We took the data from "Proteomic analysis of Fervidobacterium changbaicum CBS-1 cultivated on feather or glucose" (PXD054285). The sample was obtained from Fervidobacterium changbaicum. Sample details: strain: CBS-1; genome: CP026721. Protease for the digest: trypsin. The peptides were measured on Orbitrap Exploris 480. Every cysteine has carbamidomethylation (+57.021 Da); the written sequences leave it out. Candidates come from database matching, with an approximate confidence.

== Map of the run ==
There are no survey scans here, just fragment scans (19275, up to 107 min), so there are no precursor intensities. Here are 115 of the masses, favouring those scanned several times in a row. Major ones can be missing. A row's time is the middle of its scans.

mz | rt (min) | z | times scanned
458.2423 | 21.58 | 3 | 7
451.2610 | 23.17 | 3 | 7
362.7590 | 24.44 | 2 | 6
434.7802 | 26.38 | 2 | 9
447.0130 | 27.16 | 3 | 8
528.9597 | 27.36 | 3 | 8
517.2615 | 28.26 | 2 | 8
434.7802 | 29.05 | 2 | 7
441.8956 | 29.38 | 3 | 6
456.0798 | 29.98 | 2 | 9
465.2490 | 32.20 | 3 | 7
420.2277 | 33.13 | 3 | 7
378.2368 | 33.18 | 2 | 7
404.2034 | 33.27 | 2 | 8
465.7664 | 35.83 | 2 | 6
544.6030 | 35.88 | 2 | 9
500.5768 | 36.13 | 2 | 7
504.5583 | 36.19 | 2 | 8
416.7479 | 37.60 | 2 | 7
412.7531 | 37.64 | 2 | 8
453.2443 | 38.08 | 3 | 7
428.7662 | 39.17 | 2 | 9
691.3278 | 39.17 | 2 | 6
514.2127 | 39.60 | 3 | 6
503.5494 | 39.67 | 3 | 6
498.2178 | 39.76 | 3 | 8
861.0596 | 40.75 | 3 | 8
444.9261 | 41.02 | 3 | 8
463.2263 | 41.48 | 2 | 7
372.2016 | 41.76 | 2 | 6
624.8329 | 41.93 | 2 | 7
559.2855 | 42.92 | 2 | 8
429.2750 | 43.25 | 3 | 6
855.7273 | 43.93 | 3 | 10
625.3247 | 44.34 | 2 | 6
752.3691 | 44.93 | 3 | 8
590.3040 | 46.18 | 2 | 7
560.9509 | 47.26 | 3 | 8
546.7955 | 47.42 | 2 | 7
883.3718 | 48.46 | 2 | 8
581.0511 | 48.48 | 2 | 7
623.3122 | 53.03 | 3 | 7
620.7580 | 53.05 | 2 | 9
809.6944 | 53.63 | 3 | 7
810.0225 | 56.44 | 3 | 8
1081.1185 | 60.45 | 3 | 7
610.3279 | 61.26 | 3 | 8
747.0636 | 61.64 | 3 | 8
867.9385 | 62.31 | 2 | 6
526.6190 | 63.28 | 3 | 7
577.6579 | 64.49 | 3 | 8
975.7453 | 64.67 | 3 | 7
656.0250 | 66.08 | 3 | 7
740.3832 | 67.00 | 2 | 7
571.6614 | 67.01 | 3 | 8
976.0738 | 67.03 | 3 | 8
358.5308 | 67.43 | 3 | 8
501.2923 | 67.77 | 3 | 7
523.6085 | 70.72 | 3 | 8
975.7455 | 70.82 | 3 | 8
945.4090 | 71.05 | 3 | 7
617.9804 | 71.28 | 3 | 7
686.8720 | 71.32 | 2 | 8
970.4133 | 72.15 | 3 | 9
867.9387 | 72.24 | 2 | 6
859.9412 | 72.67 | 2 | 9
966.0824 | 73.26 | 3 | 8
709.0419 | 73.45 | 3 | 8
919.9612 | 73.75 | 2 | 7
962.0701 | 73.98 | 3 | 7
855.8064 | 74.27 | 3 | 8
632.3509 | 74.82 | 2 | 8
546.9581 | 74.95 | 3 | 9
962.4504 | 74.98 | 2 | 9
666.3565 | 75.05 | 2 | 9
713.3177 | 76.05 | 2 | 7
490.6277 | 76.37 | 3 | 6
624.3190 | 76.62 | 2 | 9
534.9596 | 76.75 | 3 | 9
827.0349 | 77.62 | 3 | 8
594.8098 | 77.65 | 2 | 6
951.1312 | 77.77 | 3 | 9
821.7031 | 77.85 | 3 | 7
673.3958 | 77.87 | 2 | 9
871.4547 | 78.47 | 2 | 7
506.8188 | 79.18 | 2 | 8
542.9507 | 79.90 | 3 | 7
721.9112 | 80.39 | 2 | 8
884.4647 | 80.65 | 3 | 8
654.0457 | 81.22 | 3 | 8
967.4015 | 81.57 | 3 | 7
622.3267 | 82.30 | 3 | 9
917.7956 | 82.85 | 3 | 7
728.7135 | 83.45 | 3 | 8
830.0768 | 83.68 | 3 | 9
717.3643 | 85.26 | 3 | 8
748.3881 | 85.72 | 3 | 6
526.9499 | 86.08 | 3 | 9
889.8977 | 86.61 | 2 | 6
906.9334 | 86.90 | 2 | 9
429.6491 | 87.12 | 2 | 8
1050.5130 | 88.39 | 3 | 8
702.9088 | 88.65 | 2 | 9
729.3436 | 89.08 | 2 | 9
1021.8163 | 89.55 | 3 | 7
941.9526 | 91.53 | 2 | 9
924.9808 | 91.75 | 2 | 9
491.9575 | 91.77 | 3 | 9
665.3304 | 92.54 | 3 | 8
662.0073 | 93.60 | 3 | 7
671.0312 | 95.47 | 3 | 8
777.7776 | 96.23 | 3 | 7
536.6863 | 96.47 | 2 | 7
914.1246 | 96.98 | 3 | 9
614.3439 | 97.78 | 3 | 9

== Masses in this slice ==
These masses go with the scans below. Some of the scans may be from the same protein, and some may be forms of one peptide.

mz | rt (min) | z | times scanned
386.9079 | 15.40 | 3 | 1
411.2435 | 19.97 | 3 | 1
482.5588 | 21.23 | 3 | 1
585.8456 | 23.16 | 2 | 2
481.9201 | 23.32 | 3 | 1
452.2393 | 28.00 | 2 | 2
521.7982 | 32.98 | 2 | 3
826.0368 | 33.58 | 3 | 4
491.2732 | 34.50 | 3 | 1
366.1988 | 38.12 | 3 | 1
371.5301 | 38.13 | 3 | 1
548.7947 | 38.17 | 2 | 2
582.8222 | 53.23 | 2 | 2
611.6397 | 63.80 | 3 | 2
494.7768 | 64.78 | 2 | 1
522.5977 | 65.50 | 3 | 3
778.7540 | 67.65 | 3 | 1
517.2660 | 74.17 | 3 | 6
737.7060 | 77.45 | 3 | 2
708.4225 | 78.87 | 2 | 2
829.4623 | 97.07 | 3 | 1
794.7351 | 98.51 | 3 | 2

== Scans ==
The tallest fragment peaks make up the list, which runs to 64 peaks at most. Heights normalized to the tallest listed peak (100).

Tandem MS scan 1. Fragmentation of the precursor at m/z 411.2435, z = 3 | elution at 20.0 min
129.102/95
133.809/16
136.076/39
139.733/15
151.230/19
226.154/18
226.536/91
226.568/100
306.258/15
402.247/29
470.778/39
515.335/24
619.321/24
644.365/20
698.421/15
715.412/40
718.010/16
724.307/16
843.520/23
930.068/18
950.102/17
Best candidate: KYPKAELQVR [very strong, 99%]
Marked peaks:
  136.076 immonium Y
  402.247 y3
  470.778 y8++
  515.335 y4
  644.365 y5
  715.412 y6
  843.520 y7

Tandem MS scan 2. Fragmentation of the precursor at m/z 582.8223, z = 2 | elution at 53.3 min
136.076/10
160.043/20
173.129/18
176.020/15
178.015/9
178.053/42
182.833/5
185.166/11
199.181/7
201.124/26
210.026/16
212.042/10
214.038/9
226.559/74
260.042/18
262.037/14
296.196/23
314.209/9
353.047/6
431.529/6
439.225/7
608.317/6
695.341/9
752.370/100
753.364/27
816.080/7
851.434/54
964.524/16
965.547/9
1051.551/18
Best candidate: ISIEPAHLER [strong, 90%]
Marked peaks:
  173.129 a2
  201.124 b2
  296.196 b3-H2O
  314.209 b3
  608.317 y5-NH3
  851.434 y7
  964.524 y8
  1051.551 y9

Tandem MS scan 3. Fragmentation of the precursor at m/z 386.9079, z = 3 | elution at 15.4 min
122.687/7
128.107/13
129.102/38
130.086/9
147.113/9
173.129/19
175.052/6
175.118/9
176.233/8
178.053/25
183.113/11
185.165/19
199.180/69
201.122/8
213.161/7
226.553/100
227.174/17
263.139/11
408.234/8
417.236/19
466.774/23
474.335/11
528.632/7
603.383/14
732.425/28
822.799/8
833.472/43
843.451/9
Best candidate: LIVTEEAKKK [very strong, 99%]
Marked peaks:
  129.102 y1-H2O
  130.086 y1-NH3
  147.113 y1
  173.129 int VT-CO
  183.113 int VT-H2O
  185.165 int IV-CO
  199.180 a2
  201.122 int VT
  213.161 int IV
  227.174 b2
  408.234 y7-H2O++
  417.236 y7++
  466.774 y8++
  474.335 y4
  603.383 y5
  732.425 y6
  833.472 y7

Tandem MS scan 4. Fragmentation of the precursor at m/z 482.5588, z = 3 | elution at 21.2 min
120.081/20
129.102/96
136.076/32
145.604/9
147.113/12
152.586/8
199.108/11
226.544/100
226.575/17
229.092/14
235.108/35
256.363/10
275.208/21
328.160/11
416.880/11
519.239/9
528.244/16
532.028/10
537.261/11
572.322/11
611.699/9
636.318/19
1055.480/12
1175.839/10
Best candidate: DFKPEEYM[+15.9949]DKK [strong, 90%]
Marked peaks:
  120.081 immonium F
  129.102 y1-H2O
  136.076 immonium Y
  147.113 y1
  235.108 a2
  275.208 y2
  519.239 y8-H2O++
  528.244 y8++
  537.261 y4
  1055.480 y8

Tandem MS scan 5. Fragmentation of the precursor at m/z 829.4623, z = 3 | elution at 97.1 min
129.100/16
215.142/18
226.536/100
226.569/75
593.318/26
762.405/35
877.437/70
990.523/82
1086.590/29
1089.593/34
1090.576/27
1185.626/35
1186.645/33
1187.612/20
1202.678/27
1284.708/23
Best candidate: TIEAIEKSDVVVLVIDSTQGITR [strong, 90%]
Marked peaks:
  215.142 b2
  593.318 b11++
  762.405 y7
  877.437 y8
  990.523 y9
  1089.593 y10
  1185.626 b11
  1202.678 y11
  1284.708 b12

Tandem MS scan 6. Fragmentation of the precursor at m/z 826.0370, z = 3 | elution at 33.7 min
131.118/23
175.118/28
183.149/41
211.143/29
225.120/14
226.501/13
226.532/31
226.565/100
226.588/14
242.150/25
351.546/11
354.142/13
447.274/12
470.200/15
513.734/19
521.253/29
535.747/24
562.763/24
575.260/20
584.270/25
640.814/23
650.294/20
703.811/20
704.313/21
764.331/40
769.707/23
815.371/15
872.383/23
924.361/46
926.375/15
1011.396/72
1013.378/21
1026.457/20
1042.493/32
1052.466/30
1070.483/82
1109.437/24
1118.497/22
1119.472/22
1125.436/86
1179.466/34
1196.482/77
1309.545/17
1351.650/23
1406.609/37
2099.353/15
Best candidate: unknown

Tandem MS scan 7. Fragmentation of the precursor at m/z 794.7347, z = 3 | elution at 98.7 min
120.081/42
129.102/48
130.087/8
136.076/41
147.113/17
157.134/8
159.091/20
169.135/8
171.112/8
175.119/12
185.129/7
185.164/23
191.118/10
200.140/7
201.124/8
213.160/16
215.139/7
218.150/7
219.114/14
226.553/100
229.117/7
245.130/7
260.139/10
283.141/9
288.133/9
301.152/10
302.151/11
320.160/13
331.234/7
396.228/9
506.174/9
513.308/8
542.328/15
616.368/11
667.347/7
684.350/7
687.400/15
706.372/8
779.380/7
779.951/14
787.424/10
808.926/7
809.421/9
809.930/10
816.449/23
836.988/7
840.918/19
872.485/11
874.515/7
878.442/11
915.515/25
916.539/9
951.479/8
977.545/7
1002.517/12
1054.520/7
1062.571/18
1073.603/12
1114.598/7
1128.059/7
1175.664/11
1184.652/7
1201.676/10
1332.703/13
Best candidate: FATWPVPM[+15.9949]NM[+15.9949]LFVEAGVEIAK [very strong, 99%]
Marked peaks:
  120.081 immonium F
  129.102 y1-H2O
  130.087 y1-NH3
  147.113 y1
  159.091 immonium W
  191.118 a2
  200.140 y2-H2O
  201.124 y2-NH3
  218.150 y2
  219.114 b2
  302.151 b3-H2O
  320.160 b3
  331.234 y3
  506.174 int PM[+15.9949]NM[+15.9949]
  616.368 y6
  684.350 b6-H2O
  687.400 y7
  808.926 y15-CH4SO++
  809.421 y15-CH4SO++ isotope
  809.930 y15-CH4SO++ 2nd isotope
  816.449 y8
  840.918 y15++
  915.515 y9
  1062.571 y10
  1175.664 y11

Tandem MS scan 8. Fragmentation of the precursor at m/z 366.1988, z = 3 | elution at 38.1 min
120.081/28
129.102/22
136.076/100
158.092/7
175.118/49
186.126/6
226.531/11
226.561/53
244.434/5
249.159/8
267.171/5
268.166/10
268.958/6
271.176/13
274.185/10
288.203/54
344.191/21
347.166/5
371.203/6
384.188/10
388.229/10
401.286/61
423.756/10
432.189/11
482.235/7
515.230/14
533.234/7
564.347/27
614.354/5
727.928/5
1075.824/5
Best candidate: KGDMTYILR [very strong, 99%]
Marked peaks:
  136.076 immonium Y
  158.092 y1-NH3
  175.118 y1
  186.126 b2
  271.176 y2-NH3
  288.203 y2
  401.286 y3
  432.189 b4
  515.230 b5-H2O
  533.234 b5
  564.347 y4

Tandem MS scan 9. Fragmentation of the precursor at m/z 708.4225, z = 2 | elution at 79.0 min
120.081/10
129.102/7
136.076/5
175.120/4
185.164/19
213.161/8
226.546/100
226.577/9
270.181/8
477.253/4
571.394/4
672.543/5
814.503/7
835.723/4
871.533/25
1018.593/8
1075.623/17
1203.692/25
Best candidate: IVGAGFGGSVIVLAR [very strong, 99%]
Marked peaks:
  120.081 immonium F
  175.120 y1
  185.164 a2
  213.161 b2
  270.181 b3
  571.394 y5
  814.503 y8
  871.533 y9
  1018.593 y10
  1075.623 y11
  1203.692 y13

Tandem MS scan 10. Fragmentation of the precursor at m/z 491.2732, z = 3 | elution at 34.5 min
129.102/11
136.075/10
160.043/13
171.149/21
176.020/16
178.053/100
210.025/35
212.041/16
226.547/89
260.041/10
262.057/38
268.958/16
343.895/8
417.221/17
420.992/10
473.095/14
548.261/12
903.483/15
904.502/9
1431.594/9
Best candidate: VVNQKIIEMGGAGR [weak, 60%]
Marked peaks:
  171.149 a2
  417.221 y5
  548.261 y6
  903.483 y9

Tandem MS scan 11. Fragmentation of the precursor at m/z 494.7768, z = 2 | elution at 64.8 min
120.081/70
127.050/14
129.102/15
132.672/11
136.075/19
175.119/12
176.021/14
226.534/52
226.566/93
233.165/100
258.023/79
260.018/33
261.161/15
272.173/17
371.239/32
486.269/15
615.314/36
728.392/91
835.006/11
Best candidate: FILEDVPR [very strong, 99%]
Marked peaks:
  120.081 immonium F
  175.119 y1
  233.165 a2
  261.161 b2
  272.173 y2
  371.239 y3
  486.269 y4
  615.314 y5
  728.392 y6

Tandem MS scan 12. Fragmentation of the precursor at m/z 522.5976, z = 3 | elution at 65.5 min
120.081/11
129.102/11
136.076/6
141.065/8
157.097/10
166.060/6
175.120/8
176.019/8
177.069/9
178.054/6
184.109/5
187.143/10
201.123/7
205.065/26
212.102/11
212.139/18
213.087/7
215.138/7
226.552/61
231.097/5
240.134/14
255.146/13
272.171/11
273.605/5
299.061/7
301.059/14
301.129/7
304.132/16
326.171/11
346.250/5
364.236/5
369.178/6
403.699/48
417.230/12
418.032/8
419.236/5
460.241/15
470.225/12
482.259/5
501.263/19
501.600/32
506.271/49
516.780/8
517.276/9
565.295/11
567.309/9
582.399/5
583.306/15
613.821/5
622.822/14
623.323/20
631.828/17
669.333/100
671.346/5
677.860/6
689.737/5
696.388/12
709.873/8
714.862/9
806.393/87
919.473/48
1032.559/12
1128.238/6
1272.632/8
Best candidate: M[+15.9949]GVETIIHYSFPR [very strong, 99%]
Marked peaks:
  120.081 immonium F
  129.102 int GV-CO
  136.076 immonium Y
  141.065 b2-CH4SO
  157.097 int GV
  175.120 y1
  177.069 a2
  187.143 int TI-CO
  205.065 b2
  213.087 int ET-H2O
  215.138 int TI
  231.097 int ET
  240.134 b3-CH4SO
  255.146 y2-NH3
  272.171 y2
  301.129 int HY
  304.132 b3
  364.236 int IIH
  369.178 b4-CH4SO
  403.699 y6++
  419.236 y3
  460.241 y7++
  470.225 b5-CH4SO
  501.263 p-CH4SO+++
  501.600 p-CH4SO+++ isotope
  506.271 y4
  516.780 y8++
  567.309 y9++
  583.306 b6-CH4SO
  622.822 y10-H2O++
  623.323 y10-H2O++ isotope
  631.828 y10++
  669.333 y5
  696.388 b7-CH4SO
  709.873 y12++
  806.393 y6
  919.473 y7
  1032.559 y8

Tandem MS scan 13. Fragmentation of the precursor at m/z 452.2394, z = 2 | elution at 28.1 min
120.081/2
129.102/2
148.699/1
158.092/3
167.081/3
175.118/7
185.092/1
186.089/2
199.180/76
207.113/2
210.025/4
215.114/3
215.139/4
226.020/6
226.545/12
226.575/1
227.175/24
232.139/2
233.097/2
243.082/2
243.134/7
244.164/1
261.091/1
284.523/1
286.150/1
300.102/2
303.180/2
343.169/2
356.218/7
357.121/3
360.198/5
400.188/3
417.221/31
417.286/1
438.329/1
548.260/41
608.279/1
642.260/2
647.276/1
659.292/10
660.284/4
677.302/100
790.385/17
Best candidate: IIEMGGAGR [very strong, 99%]
Marked peaks:
  158.092 y1-NH3
  175.118 y1
  199.180 a2
  215.114 y2-NH3
  215.139 int IE-CO
  227.175 b2
  232.139 y2
  233.097 int EM-CO
  243.134 int IE
  261.091 int EM
  286.150 y3-NH3
  303.180 y3
  343.169 y4-NH3
  356.218 b3
  360.198 y4
  417.221 y5
  548.260 y6
  659.292 y7-H2O
  677.302 y7
  790.385 y8

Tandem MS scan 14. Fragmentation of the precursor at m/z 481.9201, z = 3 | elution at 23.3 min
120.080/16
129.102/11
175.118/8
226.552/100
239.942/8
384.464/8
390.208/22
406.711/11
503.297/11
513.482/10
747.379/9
Best candidate: HRIGSFNEISQR [strong, 90%]
Marked peaks:
  120.080 immonium F
  175.118 y1
  390.208 y3
  406.711 b7++
  503.297 y4

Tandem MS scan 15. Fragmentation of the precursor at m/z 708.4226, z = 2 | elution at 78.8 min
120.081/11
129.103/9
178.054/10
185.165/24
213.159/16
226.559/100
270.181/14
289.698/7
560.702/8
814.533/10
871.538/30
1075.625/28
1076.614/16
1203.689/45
Same precursor as scan 9 and at about the same time. Shared peaks include that scan's b2, b3, y9, y11 and y13.
Best candidate: IVGAGFGGSVIVLAR [strong, 90%]
Marked peaks:
  120.081 immonium F
  185.165 a2
  213.159 b2
  270.181 b3
  871.538 y9
  1075.625 y11
  1203.689 y13

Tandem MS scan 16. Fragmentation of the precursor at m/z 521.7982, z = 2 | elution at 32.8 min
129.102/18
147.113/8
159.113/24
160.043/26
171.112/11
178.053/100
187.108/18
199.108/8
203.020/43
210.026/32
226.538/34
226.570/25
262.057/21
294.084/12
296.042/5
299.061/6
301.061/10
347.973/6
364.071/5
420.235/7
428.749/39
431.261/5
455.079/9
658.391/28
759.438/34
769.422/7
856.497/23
Best candidate: VSPTNLNGIK [very strong, 99%]
Marked peaks:
  129.102 y1-H2O
  147.113 y1
  159.113 a2
  187.108 b2
  420.235 y8-NH3++
  428.749 y8++
  431.261 y4
  658.391 y6
  759.438 y7
  856.497 y8

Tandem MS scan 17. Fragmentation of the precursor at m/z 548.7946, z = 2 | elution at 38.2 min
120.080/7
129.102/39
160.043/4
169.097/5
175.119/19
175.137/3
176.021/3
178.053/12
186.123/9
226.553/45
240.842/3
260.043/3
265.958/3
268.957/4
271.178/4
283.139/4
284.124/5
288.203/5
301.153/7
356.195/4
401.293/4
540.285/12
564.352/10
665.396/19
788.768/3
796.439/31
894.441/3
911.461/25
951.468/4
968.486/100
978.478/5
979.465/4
The same neutral mass as scan 8, at another charge and at about the same time. The peaks in common include that scan's b2, y1, y2, y3 and y4.
Best candidate: KGDMTYILR [very strong, 99%]
Marked peaks:
  169.097 b2-NH3
  175.119 y1
  186.123 b2
  271.178 y2-NH3
  283.139 b3-H2O
  284.124 b3-NH3
  288.203 y2
  301.153 b3
  401.293 y3
  540.285 p-NH3++
  564.352 y4
  665.396 y5
  796.439 y6
  894.441 y7-NH3
  911.461 y7
  951.468 y8-NH3
  968.486 y8

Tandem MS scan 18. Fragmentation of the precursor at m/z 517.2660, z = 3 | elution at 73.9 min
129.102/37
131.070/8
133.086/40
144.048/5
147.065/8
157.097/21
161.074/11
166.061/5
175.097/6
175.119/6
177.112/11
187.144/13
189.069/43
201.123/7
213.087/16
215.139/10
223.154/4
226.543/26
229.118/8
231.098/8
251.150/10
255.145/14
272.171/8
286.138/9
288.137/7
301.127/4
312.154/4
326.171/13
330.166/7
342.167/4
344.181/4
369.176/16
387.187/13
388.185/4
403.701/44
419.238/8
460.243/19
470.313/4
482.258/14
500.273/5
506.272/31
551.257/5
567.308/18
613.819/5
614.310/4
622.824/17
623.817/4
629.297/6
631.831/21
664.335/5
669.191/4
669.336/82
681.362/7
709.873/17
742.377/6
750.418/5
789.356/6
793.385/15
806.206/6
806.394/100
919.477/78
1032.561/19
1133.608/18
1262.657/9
Against scan 12, this peptide measures about 15.99 Da lighter. Recurring here: that scan's y6, y6++, y7, y7++, y8, y9++, y10++ and y12++. Moved by the same mass: scan 12's b2 to 189.069, b3 to 288.137.
Best candidate: MGVETIIHYSFPR [very strong, 99%]
Marked peaks:
  129.102 int GV-CO
  157.097 int GV
  161.074 a2
  175.119 y1
  187.144 int TI-CO
  189.069 b2
  201.123 int VE-CO
  213.087 int ET-H2O
  215.139 int TI
  223.154 int IH-CO
  229.118 int VE
  231.098 int ET
  251.150 int IH
  255.145 y2-NH3
  272.171 y2
  286.138 int GVE
  288.137 b3
  301.127 int HY
  312.154 int VET-H2O
  326.171 int ETI-H2O
  330.166 int VET
  344.181 int ETI
  387.187 int GVET
  403.701 y6++
  419.238 y3
  460.243 y7++
  506.272 y4
  567.308 y9++
  622.824 y10-H2O++
  631.831 y10++
  669.336 y5
  681.362 y11++
  709.873 y12++
  806.394 y6
  919.477 y7
  1032.561 y8
  1133.608 y9
  1262.657 y10

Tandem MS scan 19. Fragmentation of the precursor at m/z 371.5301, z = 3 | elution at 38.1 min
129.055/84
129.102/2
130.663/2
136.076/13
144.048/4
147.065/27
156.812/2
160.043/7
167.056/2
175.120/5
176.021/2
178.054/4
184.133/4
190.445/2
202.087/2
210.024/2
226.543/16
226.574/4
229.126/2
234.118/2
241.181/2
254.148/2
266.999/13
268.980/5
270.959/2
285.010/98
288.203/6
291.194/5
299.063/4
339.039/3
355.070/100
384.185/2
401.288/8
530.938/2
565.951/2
Relative to scan 17, the neutral mass is about 15.99 Da heavier. Recurring here: that scan's y1, y2 and y3.
Best candidate: KGDM[+15.9949]TYILR [strong, 90%]
Marked peaks:
  136.076 immonium Y
  175.120 y1
  288.203 y2
  384.185 b4-CH4SO
  401.288 y3

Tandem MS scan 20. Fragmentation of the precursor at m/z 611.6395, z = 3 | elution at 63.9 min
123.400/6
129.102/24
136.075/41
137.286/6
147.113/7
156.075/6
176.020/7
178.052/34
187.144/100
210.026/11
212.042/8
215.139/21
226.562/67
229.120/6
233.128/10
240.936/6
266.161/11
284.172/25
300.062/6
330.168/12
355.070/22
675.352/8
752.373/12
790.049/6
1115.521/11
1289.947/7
Best candidate: TLDPYKNYYMFIHK [strong, 90%]
Marked peaks:
  129.102 y1-H2O
  136.075 immonium Y
  147.113 y1
  187.144 a2
  215.139 b2
  229.120 int LD
  266.161 y2-H2O
  284.172 y2
  330.168 b3
  675.352 y5
  752.373 y11++
  1115.521 y8

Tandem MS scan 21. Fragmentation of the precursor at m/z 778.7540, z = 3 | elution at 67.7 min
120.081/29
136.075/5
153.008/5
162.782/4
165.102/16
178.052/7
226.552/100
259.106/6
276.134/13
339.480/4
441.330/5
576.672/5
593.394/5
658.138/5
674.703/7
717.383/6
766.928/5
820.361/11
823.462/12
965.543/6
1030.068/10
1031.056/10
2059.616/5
Best candidate: FQEGNLIVVSDIRFDKPQTK [strong, 90%]
Marked peaks:
  120.081 immonium F
  259.106 b2-NH3
  276.134 b2
  717.383 y12++
  766.928 y13++
  823.462 y14++
  965.543 y17++
  1030.068 y18++

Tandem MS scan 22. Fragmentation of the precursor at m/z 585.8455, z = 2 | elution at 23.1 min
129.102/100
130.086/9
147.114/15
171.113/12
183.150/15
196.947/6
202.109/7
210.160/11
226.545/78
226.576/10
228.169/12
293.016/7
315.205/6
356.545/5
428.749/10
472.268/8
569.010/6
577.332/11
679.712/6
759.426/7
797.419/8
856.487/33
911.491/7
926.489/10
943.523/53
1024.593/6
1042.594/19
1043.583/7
Compared with scan 16, this peptide measures about 128.09 Da heavier. The peaks in common include that scan's y1, y7, y8 and y8++. Shifted by that mass: scan 16's b2 to 315.205 (b3 here).
Best candidate: KVSPTNLNGIK [very strong, 99%]
Marked peaks:
  129.102 y1-H2O
  130.086 y1-NH3
  147.114 y1
  171.113 int GI
  210.160 b2-H2O
  228.169 b2
  315.205 b3
  428.749 y8++
  472.268 y9++
  577.332 p-NH3++
  759.426 y7
  856.487 y8
  911.491 b9
  926.489 y9-NH3
  943.523 y9
  1024.593 b10
  1042.594 y10

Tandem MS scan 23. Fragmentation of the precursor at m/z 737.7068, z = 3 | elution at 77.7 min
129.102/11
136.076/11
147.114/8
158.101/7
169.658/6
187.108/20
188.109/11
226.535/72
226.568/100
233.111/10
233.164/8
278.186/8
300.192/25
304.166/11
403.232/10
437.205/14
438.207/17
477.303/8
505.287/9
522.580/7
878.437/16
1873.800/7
Best candidate: no reliable match

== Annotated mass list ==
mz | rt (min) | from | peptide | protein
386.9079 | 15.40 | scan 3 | LIVTEEAKKK | DUF3798 domain-containing protein (A0ABX5QSL4)
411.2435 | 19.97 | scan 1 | KYPKAELQVR | DUF3798 domain-containing protein (A0ABX5QSL4)
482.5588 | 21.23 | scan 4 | DFKPEEYM[+15.9949]DKK | -
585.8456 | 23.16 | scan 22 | KVSPTNLNGIK | DUF3798 domain-containing protein (A0ABX5QSL4)
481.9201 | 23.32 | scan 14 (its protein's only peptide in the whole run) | HRIGSFNEISQR | thyX (rests on one peptide)
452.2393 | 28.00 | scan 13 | IIEMGGAGR | DUF3798 domain-containing protein (A0ABX5QSL4)
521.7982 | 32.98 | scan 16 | VSPTNLNGIK | DUF3798 domain-containing protein (A0ABX5QSL4)
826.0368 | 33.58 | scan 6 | unlabelled | -
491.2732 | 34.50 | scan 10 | VVNQKIIEMGGAGR (uncertain) | DUF3798 domain-containing protein (A0ABX5QSL4), if the peptide is right
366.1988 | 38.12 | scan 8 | KGDMTYILR | DUF3798 domain-containing protein (A0ABX5QSL4)
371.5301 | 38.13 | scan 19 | KGDM[+15.9949]TYILR | DUF3798 domain-containing protein (A0ABX5QSL4)
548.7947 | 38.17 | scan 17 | KGDMTYILR | DUF3798 domain-containing protein (A0ABX5QSL4)
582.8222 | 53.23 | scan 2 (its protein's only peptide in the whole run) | ISIEPAHLER | ablA (rests on one peptide)
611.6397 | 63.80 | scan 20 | TLDPYKNYYMFIHK | DUF3798 domain-containing protein (A0ABX5QSL4)
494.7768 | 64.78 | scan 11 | FILEDVPR | DUF3798 domain-containing protein (A0ABX5QSL4)
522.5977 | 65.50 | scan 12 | M[+15.9949]GVETIIHYSFPR | DUF3798 domain-containing protein (A0ABX5QSL4)
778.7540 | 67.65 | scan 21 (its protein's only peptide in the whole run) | FQEGNLIVVSDIRFDKPQTK | rplD (rests on one peptide)
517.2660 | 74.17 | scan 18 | MGVETIIHYSFPR | DUF3798 domain-containing protein (A0ABX5QSL4)
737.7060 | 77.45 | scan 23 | unlabelled | -
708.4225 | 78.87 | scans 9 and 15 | IVGAGFGGSVIVLAR | -
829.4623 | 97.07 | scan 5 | TIEAIEKSDVVVLVIDSTQGITR | -
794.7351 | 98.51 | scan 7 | FATWPVPM[+15.9949]NM[+15.9949]LFVEAGVEIAK | DUF3798 domain-containing protein (A0ABX5QSL4)

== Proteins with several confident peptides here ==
- Scans 1, 3, 7, 8, 11, 12, 13, 16, 17, 18, 19, 20 and 22: 10 peptides of DUF3798 domain-containing protein (CBS1_05965, A0ABX5QSL4). These scans cover residues 148-160, 205-212, 270-278, 284-313 and 319-362 of its 371 residues. Scan 10 may belong here too.